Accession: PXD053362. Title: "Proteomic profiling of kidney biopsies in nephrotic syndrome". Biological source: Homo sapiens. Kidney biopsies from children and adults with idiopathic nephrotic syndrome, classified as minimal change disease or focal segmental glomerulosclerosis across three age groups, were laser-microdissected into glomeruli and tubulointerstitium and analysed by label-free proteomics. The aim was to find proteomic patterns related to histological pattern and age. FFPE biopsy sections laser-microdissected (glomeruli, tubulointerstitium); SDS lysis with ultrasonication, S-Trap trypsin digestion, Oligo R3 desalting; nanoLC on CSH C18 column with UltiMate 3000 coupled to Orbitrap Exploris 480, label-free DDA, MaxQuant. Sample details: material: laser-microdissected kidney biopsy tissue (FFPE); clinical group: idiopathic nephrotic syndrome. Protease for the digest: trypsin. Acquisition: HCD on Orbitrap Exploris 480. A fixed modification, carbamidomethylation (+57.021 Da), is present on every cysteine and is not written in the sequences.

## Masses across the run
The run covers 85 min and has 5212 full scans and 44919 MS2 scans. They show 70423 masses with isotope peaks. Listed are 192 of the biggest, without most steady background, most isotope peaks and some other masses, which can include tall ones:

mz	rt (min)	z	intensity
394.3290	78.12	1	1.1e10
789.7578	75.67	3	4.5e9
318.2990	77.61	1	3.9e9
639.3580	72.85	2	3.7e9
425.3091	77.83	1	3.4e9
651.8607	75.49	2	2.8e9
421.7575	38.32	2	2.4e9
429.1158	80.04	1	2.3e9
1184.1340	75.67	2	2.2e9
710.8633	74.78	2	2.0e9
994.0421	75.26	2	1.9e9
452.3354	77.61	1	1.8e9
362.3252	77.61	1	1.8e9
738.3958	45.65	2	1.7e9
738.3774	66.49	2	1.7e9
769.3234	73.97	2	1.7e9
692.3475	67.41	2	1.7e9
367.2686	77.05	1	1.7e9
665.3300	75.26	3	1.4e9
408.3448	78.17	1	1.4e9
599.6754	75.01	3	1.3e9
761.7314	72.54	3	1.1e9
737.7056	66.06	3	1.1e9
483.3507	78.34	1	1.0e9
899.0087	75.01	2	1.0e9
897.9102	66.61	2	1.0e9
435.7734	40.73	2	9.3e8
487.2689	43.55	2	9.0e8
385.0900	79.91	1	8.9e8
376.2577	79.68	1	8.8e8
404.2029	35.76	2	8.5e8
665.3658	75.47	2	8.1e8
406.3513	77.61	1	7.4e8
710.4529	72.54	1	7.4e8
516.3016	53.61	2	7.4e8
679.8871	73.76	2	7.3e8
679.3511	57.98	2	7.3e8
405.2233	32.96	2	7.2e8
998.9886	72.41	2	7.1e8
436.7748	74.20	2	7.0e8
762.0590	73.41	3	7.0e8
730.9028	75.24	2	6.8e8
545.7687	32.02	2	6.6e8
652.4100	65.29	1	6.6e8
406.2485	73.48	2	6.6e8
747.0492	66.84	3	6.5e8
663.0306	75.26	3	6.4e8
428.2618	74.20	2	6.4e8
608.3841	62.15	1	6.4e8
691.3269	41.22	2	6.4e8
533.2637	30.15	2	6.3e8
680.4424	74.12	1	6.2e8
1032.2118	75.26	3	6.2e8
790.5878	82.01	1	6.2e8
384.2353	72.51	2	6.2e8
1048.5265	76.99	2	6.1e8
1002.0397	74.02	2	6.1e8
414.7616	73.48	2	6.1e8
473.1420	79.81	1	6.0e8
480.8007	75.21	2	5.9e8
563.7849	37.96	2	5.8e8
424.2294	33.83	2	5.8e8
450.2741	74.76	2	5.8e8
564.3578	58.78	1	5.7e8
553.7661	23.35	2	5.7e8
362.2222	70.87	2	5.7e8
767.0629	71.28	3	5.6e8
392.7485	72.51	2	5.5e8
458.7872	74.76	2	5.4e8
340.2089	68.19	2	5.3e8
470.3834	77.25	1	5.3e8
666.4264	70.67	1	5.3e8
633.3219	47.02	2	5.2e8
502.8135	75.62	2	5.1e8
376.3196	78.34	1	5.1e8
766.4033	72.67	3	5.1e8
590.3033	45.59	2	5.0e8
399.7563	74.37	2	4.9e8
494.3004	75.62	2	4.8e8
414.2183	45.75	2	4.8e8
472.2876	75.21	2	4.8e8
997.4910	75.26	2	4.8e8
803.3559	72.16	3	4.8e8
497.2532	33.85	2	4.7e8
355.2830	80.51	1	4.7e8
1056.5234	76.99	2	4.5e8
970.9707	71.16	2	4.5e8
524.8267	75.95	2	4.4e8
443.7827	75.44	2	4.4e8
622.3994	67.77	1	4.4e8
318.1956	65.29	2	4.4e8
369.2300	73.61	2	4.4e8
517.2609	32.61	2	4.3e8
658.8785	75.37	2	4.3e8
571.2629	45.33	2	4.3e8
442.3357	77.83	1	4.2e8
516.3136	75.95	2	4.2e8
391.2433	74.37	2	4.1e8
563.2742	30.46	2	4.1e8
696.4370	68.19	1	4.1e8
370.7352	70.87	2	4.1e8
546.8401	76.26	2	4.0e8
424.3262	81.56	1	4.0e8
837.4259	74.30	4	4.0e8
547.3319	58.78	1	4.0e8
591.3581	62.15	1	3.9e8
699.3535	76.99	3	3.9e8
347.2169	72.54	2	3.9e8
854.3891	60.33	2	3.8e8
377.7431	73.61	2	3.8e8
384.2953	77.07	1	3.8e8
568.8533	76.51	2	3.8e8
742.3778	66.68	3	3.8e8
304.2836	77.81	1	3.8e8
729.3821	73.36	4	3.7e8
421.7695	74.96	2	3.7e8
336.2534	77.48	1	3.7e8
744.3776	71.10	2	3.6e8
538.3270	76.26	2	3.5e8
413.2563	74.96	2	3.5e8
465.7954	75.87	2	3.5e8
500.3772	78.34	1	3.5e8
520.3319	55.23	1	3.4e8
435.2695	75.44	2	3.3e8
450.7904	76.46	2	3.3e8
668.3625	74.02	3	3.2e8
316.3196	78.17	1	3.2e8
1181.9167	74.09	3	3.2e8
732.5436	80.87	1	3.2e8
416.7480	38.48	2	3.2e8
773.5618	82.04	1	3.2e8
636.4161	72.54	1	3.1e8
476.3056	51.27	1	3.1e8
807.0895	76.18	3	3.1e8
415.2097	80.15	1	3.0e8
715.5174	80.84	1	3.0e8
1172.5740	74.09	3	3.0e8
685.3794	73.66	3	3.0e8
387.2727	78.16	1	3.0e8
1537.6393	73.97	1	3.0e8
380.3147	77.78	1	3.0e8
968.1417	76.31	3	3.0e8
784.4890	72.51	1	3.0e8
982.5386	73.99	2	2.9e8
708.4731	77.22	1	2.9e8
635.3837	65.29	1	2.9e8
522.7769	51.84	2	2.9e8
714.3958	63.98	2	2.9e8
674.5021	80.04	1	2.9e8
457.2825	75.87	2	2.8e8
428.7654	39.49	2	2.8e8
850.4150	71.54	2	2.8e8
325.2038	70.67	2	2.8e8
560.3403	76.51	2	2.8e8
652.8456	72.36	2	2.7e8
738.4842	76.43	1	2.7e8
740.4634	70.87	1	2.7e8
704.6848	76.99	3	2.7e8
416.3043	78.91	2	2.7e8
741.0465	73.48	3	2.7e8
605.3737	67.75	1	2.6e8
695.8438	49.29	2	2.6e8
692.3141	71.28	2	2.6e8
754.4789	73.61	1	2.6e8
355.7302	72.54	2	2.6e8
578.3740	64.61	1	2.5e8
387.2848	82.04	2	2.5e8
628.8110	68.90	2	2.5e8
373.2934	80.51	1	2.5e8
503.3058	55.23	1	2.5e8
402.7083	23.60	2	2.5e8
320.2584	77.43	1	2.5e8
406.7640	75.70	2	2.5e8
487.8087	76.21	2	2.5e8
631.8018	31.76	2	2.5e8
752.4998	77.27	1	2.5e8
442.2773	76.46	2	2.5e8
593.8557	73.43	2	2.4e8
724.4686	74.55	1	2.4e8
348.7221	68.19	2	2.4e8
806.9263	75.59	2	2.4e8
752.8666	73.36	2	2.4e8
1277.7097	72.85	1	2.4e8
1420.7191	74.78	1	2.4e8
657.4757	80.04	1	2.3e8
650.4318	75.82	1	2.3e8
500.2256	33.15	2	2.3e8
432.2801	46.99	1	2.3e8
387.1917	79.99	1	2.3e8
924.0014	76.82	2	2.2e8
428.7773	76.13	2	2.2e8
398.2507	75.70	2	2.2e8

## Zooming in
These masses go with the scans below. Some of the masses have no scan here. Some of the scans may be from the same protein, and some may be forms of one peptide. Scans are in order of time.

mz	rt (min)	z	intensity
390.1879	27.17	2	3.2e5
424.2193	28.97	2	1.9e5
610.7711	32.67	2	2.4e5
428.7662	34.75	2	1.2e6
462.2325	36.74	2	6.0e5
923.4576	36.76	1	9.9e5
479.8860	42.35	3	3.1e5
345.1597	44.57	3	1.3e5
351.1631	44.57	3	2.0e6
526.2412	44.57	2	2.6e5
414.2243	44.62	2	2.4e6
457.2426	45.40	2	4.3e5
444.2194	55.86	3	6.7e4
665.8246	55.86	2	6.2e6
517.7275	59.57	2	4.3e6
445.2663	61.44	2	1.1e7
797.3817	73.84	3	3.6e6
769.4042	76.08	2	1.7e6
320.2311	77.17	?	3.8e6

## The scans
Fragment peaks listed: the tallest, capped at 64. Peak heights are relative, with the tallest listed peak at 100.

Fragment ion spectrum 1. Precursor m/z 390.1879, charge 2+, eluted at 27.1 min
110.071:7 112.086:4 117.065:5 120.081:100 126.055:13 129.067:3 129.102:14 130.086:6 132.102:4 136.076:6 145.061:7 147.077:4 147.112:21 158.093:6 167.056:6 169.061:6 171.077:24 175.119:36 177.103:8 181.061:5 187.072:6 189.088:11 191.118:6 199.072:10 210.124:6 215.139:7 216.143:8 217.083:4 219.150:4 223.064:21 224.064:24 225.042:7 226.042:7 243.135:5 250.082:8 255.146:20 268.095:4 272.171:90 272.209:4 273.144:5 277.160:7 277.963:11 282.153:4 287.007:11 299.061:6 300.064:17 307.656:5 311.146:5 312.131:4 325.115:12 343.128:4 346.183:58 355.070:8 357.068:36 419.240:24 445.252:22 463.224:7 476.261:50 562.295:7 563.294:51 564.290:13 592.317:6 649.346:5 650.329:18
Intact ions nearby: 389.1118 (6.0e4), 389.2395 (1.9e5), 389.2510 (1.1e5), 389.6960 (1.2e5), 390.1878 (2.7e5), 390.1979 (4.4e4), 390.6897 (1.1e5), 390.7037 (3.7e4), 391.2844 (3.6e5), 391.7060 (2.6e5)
Plausible peptides:
1) ESSGFPR - 0.99
Source protein: Arachidonate 12-lipoxygenase, 12R-type (ALOX12B, O75342)
Labelled peaks: Imm-F (120.081); y2 (272.171); y5 (563.294); y4 (476.261); y1 (175.119); y3 (419.240); y2-NH3 (255.146); y6 (650.329); a2 (189.088); b2-H2O (199.072); SG internal (145.061); y1-NH3 (158.093); y5-H2O 2+ (273.144); SG-CO internal (117.065); Imm-R-NH3 (112.086); b2 (217.083); y5 2+ (282.153); b4-H2O (343.128)
Further peaks fit a co-eluting peptide: EGFVGNR (2+, m/z 389.70): b2 (187.072); y3 (346.183); y4 (445.252); y5 (592.317); y6 (649.346)

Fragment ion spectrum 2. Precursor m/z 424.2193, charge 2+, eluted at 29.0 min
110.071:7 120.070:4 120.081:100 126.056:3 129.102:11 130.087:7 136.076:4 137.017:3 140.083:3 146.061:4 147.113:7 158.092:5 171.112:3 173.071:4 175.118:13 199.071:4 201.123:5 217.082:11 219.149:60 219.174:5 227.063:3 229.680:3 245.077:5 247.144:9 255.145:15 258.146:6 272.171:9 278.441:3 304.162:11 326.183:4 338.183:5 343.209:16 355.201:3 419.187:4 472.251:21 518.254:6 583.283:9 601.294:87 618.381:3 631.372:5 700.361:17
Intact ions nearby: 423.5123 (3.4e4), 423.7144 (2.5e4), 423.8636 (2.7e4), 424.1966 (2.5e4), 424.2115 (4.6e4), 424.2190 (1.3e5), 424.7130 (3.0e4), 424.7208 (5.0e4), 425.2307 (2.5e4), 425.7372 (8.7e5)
Plausible peptides:
1) FVEEAPR - 0.99
Source protein: Arachidonate 12-lipoxygenase, 12R-type (ALOX12B, O75342)
Labelled peaks: Imm-F (120.081); y5 (601.294); a2 (219.149); y4 (472.251); y6 (700.361); y3 (343.209); y2-NH3 (255.145); y1 (175.118); y2 (272.171); y5-H2O (583.283); b2 (247.144); y1-NH3 (158.092); y3-NH3 (326.183)

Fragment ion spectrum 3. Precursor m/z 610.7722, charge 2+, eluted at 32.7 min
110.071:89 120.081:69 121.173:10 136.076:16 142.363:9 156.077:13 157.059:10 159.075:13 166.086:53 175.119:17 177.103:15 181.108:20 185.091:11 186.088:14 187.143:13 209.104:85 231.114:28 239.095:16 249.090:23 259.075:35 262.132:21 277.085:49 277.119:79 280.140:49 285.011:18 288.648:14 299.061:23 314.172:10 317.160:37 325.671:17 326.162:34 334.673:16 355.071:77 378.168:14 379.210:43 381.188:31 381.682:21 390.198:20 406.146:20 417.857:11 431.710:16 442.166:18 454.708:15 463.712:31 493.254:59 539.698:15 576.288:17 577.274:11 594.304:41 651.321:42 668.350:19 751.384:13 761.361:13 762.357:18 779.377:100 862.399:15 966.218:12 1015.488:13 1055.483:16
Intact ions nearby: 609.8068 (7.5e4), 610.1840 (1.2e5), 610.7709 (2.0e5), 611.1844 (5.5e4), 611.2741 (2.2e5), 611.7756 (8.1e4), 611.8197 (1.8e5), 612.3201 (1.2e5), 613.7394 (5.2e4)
Plausible peptides:
1) HAAVNTGQM[+15.9949]EF - 0.99
Source protein: Arachidonate 12-lipoxygenase, 12R-type (ALOX12B, O75342)
Labelled peaks: b8 (779.377); Imm-H (110.071); b2 (209.104); y2-H2O (277.119); Imm-F (120.081); b5 (493.254); y1 (166.086); M[+15.9949]E internal (277.085); b3 (280.140); b4 (379.210); b7 (651.321); b6 (594.304); b7-H2O 2+ (317.160); M[+15.9949]E-H2O internal (259.075); b7 2+ (326.162); b9 2+ (463.712); b8-H2O 2+ (381.188); M[+15.9949]E-CO internal (249.090); b3-H2O (262.132); b8-NH3 2+ (381.682); b8 2+ (390.198); a2 (181.108); y3 (442.166); b8-NH3 (762.357); b6-H2O (576.288); b9-H2O 2+ (454.708); b6-H2O 2+ (288.648); y3-CH4SO (378.168); GQ internal (186.088); TG internal (159.075); b8-H2O (761.361); a8 (751.384); b6-NH3 (577.274)

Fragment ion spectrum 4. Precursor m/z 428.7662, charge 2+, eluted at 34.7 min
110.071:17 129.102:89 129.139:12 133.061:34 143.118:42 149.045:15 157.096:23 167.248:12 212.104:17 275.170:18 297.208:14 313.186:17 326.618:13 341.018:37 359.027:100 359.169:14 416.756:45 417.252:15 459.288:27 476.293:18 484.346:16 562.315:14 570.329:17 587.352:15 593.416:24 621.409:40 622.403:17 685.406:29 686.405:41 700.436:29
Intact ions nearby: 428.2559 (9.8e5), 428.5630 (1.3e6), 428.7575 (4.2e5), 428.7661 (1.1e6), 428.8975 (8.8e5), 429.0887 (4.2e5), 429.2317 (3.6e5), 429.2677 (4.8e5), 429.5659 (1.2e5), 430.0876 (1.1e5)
Plausible peptides:
1) GVIQAIQK - 0.75
Source protein: Isoform B of Reticulon-4 (RTN4, Q9NQC3-2) (or a close relative), if the peptide is right
Labelled peaks: a2 (129.102); y6 (700.436); y4 (459.288); b2 (157.096); y2 (275.170); IQA internal (313.186); y5-NH3 (570.329); y5 (587.352)

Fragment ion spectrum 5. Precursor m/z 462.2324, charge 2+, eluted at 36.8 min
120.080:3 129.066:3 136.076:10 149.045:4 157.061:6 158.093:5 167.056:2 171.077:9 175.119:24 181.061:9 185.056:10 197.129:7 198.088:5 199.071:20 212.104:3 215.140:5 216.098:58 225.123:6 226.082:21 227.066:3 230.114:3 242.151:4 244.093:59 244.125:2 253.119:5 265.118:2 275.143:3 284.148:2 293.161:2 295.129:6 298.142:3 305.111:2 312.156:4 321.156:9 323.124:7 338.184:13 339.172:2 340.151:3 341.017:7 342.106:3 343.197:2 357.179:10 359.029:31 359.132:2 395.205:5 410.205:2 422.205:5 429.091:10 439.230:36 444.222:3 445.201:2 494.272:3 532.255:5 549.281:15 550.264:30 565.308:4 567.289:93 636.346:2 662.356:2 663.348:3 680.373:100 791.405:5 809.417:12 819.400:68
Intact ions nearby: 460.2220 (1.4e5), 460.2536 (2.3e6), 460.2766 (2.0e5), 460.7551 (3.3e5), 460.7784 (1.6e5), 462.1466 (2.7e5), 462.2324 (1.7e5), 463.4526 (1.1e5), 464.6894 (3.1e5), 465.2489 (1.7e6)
Plausible peptides:
1) QDLAGTYR - 0.99
Source protein: Killer cell immunoglobulin-like receptor 2DL1 (KIR2DL1, P43626) (or a close relative)
Labelled peaks: y6 (680.373); y5 (567.289); b2 (244.093); a2 (216.098); y3 (439.230); y5-NH3 (550.264); y1 (175.119); b2-H2O (226.082); y5-H2O (549.281); y2 (338.184); b3 (357.179); Imm-Y (136.076); y2-NH3 (321.156); y1-NH3 (158.093); y3-NH3 (422.205); LAG internal (242.151); b3-NH3 (340.151); y6-NH3 (663.348); AG internal (129.066); b2-NH3 (227.066); y5-H2O 2+ (275.143); AGT-H2O internal (212.104); AGT internal (230.114); LAGT internal (343.197); TY internal (265.118); y5 2+ (284.148); b4-H2O (410.205)

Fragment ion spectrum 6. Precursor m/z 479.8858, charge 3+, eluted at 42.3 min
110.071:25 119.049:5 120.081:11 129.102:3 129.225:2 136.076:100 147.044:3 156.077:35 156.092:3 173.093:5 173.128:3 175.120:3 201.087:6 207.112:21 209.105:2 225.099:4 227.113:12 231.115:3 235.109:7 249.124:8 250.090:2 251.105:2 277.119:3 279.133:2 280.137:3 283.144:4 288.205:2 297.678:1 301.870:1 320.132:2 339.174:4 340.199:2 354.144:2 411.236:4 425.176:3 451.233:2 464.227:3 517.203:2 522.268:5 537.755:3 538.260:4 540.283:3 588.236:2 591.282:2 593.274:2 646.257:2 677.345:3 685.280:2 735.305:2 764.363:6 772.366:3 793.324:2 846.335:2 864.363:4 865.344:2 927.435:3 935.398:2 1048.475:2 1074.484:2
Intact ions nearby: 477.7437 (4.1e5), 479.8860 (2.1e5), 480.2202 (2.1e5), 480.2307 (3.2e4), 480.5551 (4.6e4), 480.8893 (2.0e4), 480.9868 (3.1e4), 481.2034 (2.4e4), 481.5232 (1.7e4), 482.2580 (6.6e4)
Plausible peptides:
1) YAEFYSHEAIAH - 0.99
Source protein: Arachidonate 12-lipoxygenase, 12R-type (ALOX12B, O75342)
Labelled peaks: Imm-Y (136.076); y1 (156.077); Imm-H (110.071); a2 (207.112); y2 (227.113); Imm-F (120.081); EF-CO internal (249.124); b2 (235.109); y7 (764.363); AE internal (201.087); y5-H2O (522.268); AE-CO internal (173.093); SH internal (225.099); y6 2+ (339.174); y4 (411.236); y5 (540.283); y8 2+ (464.227); y9 2+ (537.755); EF internal (277.119); y8 (927.435); y6 (677.345); SHEA internal (425.176); y2-H2O (209.105); y10-H2O 2+ (593.274); SHE internal (354.144); HEAI internal (451.233); YSHE internal (517.203); y9 (1074.484); YS internal (251.105); y3 (340.199)

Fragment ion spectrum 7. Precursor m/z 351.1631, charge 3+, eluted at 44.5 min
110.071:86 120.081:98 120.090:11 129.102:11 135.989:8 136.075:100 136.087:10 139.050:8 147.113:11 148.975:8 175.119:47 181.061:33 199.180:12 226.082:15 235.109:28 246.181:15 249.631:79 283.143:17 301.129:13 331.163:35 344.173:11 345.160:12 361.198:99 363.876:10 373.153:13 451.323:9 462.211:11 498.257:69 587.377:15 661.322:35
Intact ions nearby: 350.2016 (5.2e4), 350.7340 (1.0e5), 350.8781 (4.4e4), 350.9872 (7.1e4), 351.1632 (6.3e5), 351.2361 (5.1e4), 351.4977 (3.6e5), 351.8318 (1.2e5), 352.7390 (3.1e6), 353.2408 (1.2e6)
Plausible peptides:
1) QDFYHWR - 0.99
Source protein: Arachidonate 12-lipoxygenase, 12R-type (ALOX12B, O75342)
Labelled peaks: Imm-Y (136.075); y2 (361.198); Imm-F (120.081); Imm-H (110.071); y3 2+ (249.631); y3 (498.257); y1 (175.119); y4 (661.322); y4 2+ (331.163); b2-H2O (226.082); b3-H2O (373.153); YH internal (301.129); prec-H2O 3+ (345.160); y6 2+ (462.211); y2-NH3 (344.173)

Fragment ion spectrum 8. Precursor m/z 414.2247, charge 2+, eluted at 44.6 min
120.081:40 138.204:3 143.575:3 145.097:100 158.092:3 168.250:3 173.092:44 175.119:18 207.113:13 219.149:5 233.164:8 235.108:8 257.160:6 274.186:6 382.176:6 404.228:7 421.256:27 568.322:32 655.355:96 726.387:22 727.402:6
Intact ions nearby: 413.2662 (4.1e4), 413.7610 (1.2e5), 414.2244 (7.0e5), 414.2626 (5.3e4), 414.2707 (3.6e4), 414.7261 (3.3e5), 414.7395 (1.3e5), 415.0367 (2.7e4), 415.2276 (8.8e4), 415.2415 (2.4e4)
Plausible peptides:
1) TASFFVR - 0.99
Source protein: Arachidonate 12-lipoxygenase, 12R-type (ALOX12B, O75342)
Labelled peaks: a2 (145.097); y5 (655.355); b2 (173.092); Imm-F (120.081); y4 (568.322); y3 (421.256); y6 (726.387); y1 (175.119); SF-CO internal (207.113); SF internal (235.108); y3-NH3 (404.228); SFF internal (382.176); y2-NH3 (257.160); y2 (274.186); y1-NH3 (158.092)

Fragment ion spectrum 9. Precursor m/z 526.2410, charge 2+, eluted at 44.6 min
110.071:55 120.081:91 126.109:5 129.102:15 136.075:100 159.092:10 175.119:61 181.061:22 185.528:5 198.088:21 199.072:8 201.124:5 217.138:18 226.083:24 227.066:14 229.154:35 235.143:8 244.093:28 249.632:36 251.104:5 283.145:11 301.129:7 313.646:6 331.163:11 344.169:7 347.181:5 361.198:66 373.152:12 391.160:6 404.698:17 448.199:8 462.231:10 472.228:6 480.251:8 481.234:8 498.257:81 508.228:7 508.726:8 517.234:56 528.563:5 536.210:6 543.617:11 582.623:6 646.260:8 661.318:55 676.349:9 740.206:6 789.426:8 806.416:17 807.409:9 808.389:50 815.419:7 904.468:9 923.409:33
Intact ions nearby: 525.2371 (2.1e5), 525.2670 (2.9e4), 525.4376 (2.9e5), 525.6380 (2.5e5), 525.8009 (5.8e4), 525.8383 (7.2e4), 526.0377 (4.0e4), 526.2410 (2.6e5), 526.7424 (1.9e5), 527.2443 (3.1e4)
Same neutral mass as scan 7, at another charge and at about the same time. Shared peaks include scan 7's y1, y2, y3, y4 and y4 2+.
Plausible peptides:
1) QDFYHWR - 0.99
Source protein: Arachidonate 12-lipoxygenase, 12R-type (ALOX12B, O75342)
Labelled peaks: Imm-Y (136.075); Imm-F (120.081); y3 (498.257); y2 (361.198); y1 (175.119); prec-H2O 2+ (517.234); Imm-H (110.071); y4 (661.318); y5 (808.389); y6 (923.409); b2 (244.093); b2-H2O (226.083); y5 2+ (404.698); b2-NH3 (227.066); b3-H2O (373.152); y4 2+ (331.163); Imm-W (159.092); FYH internal (448.199); y3-NH3 (481.234); YH internal (301.129); y2-NH3 (344.169); b3 (391.160); b4-H2O (536.210)

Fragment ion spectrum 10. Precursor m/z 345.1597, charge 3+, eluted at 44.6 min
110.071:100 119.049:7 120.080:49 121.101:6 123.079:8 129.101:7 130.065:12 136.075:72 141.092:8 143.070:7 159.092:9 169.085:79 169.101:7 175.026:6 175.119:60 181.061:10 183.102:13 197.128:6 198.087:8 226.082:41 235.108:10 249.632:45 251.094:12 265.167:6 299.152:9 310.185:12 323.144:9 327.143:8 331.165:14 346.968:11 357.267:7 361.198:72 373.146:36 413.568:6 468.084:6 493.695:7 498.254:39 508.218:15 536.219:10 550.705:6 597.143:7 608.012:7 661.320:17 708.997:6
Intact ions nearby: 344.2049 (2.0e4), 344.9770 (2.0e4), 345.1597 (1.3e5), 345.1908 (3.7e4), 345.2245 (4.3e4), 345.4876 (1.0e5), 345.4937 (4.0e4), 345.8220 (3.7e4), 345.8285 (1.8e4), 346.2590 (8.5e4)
Against scan 9, this peptide measures about 18.01 Da lighter. The peaks in common include scan 9's y1, y2, y3, y4 and y4 2+. Moved by the same mass: scan 9's b2 to 226.082, b3 to 373.146.
Plausible peptides:
1) QD[-18.0106]FYHWR - 0.85
Source protein: Arachidonate 12-lipoxygenase, 12R-type (ALOX12B, O75342)
Labelled peaks: Imm-H (110.071); y2 (361.198); Imm-Y (136.075); y1 (175.119); Imm-F (120.080); y3 2+ (249.632); b2 (226.082); y3 (498.254); b3 (373.146); y4 (661.320); a4 (508.218); y4 2+ (331.165); b4 (536.219); Imm-W (159.092); a2 (198.087)

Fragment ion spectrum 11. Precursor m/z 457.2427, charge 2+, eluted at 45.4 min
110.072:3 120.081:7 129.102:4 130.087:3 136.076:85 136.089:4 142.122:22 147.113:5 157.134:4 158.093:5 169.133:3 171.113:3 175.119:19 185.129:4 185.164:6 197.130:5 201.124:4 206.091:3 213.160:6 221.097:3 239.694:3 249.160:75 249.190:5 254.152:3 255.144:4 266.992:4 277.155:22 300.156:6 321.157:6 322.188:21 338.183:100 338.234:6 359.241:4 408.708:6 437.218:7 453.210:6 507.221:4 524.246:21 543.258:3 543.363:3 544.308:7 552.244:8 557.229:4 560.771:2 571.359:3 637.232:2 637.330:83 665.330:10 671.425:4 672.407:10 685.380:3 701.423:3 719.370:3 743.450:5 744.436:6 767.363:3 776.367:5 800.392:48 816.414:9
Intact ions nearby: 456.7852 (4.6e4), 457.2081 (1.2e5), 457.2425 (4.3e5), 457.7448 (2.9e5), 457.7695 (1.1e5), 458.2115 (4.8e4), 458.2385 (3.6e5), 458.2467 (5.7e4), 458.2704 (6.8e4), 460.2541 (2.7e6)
Plausible peptides:
1) IYLADYR - 0.99
Source protein: Arachidonate 12-lipoxygenase, 12R-type (ALOX12B, O75342)
Labelled peaks: y2 (338.183); Imm-Y (136.076); y5 (637.330); a2 (249.160); y6 (800.392); b2 (277.155); y4 (524.246); y1 (175.119); y3 (453.210); y2-NH3 (321.157); LAD internal (300.156); y1-NH3 (158.093); LA internal (185.129); y4-NH3 (507.221); LA-CO internal (157.134)

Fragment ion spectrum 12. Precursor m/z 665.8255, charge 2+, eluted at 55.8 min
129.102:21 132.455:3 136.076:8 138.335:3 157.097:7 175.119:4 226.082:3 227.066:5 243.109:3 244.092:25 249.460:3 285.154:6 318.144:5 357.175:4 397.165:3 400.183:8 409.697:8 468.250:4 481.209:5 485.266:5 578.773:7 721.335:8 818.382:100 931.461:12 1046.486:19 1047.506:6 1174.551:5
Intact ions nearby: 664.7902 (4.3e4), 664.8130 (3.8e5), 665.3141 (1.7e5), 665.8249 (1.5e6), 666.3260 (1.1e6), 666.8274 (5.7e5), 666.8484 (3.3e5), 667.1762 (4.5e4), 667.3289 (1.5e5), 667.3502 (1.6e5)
Plausible peptides:
1) GVQDLPGYYYR - 0.99
Source protein: Arachidonate 12-lipoxygenase, 12R-type (ALOX12B, O75342)
Labelled peaks: y6 (818.382); QD internal (244.092); a2 (129.102); y8 (1046.486); y7 (931.461); b4 (400.183); y5 (721.335); Imm-Y (136.076); y6 2+ (409.697); b2 (157.097); y9-H2O 2+ (578.773); b3 (285.154); y9 (1174.551); PGY internal (318.144); PGYY internal (481.209); y1 (175.119); QDL internal (357.175)

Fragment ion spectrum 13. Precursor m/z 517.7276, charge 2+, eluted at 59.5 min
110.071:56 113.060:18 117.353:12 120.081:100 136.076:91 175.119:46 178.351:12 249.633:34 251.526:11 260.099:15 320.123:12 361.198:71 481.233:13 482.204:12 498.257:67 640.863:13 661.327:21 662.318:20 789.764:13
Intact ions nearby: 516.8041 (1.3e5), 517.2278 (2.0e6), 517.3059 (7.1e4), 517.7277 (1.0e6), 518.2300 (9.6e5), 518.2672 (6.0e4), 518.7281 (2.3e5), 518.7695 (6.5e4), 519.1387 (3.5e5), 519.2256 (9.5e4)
Compared with scan 9, this peptide measures about 17.03 Da lighter. Recurring here: that scan's y1, y2, y3 and y4.
Plausible peptides:
1) [-17.0265]-QDFYHWR - 0.98
Source protein: Arachidonate 12-lipoxygenase, 12R-type (ALOX12B, O75342)
Labelled peaks: Imm-F (120.081); Imm-Y (136.076); y2 (361.198); y3 (498.257); Imm-H (110.071); y1 (175.119); y4 (661.327); y3-NH3 (481.233)

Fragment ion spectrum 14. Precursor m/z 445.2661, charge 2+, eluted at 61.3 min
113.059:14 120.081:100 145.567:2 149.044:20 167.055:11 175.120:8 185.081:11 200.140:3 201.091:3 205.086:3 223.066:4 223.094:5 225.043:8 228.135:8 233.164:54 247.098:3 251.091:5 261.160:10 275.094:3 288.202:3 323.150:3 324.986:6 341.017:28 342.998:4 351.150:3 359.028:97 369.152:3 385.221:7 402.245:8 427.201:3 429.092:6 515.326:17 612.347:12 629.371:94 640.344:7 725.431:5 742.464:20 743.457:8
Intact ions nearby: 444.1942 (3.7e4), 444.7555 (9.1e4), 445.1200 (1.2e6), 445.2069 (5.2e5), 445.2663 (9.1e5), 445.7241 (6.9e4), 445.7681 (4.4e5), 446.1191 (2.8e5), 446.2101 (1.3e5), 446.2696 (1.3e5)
Plausible peptides:
1) FLNLNLR - 0.99
Source protein: Arachidonate 12-lipoxygenase, 12R-type (ALOX12B, O75342)
Labelled peaks: Imm-F (120.081); y5 (629.371); a2 (233.164); y6 (742.464); y4 (515.326); y5-NH3 (612.347); b2 (261.160); LN internal (228.135); y1 (175.120); y3 (402.245); y3-NH3 (385.221); y6-NH3 (725.431); LN-CO internal (200.140); y2 (288.202)

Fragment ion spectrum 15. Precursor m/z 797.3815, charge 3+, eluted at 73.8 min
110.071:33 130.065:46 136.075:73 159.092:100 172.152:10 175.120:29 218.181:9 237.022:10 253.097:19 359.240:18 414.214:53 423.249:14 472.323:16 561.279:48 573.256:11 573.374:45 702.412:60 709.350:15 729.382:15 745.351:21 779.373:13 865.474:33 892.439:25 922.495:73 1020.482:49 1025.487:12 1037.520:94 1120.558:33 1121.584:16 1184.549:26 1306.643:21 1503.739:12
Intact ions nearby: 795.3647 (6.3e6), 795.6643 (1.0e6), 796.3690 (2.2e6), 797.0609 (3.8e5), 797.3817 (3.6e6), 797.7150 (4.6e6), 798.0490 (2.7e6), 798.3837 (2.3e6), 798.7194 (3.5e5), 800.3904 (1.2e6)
Plausible peptides:
1) IYHFPAYQWM[+15.9949]DGYETLALR - 0.99
Source protein: Arachidonate 12-lipoxygenase, 12R-type (ALOX12B, O75342)
Labelled peaks: Imm-W (159.092); y9 (1037.520); Imm-Y (136.075); y8 (922.495); y6 (702.412); b3 (414.214); b8 (1020.482); b4 (561.279); y5 (573.374); y10-CH4SO (1120.558); Imm-H (110.071); y7 (865.474); y1 (175.120); y10 (1184.549); b7 (892.439); y11-CH4SO (1306.643); y3 (359.240); y4 (472.323); b6 (729.382)

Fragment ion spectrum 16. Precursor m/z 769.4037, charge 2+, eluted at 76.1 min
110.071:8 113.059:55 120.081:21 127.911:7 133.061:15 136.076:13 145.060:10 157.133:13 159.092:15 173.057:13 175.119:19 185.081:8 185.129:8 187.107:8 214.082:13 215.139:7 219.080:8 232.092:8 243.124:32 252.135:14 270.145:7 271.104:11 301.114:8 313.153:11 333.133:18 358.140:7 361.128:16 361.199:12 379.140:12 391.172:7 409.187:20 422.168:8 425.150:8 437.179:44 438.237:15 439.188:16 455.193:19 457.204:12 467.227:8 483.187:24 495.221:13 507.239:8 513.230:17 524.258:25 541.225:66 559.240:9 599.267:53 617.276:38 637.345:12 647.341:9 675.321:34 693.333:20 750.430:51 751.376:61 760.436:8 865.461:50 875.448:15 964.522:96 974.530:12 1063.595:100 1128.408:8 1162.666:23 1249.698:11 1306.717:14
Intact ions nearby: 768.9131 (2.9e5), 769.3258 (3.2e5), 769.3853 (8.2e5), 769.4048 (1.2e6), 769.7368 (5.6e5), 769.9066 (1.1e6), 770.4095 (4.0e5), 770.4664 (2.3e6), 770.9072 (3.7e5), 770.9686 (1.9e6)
Plausible peptides:
1) GSSGSVVVDLLYWR - 0.99
Source protein: Isoform B of Reticulon-4 (RTN4, Q9NQC3-2)
Labelled peaks: y8 (1063.595); y7 (964.522); y5 (750.430); y6 (865.461); y3 (524.258); y9 (1162.666); y1 (175.119); Imm-W (159.092); y11 (1306.717); Imm-Y (136.076); b3-H2O (214.082); b6-H2O (457.204); y4 (637.345); y2 (361.199); y10 (1249.698); b4-H2O (271.104); b2 (145.060); y3-NH3 (507.239); b3 (232.092); b5-H2O (358.140)

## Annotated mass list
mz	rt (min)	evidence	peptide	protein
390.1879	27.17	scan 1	ESSGFPR	ALOX12B
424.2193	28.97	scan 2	FVEEAPR	ALOX12B
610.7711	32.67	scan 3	HAAVNTGQM[+15.9949]EF	ALOX12B
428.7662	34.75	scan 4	GVIQAIQK (uncertain)	RTN4 (or a close relative), if the peptide is right
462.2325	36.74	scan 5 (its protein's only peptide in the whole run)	QDLAGTYR	KIR2DL1 (or a close relative) (rests on one peptide)
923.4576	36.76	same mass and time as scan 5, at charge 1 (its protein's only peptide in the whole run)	QDLAGTYR	KIR2DL1 (or a close relative) (rests on one peptide)
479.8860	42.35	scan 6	YAEFYSHEAIAH	ALOX12B
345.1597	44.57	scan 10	QD[-18.0106]FYHWR	ALOX12B
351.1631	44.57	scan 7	QDFYHWR	ALOX12B
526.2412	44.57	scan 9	QDFYHWR	ALOX12B
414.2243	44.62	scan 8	TASFFVR	ALOX12B
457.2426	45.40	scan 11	IYLADYR	ALOX12B
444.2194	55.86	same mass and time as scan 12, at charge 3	GVQDLPGYYYR	ALOX12B
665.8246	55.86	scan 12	GVQDLPGYYYR	ALOX12B
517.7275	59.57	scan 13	[-17.0265]-QDFYHWR	ALOX12B
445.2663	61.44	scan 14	FLNLNLR	ALOX12B
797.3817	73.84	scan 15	IYHFPAYQWM[+15.9949]DGYETLALR	ALOX12B
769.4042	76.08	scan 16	GSSGSVVVDLLYWR	RTN4
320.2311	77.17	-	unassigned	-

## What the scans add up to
- Scans 1, 2, 3, 6, 7, 8, 9, 10, 11, 12, 13, 14 and 15: 10 peptides of Arachidonate 12-lipoxygenase, 12R-type (ALOX12B, O75342). These scans cover residues 96-114, 141-147, 195-201, 207-213, 313-319, 387-398, 489-499, 549-555, 578-588 and 653-659 of its 701 residues.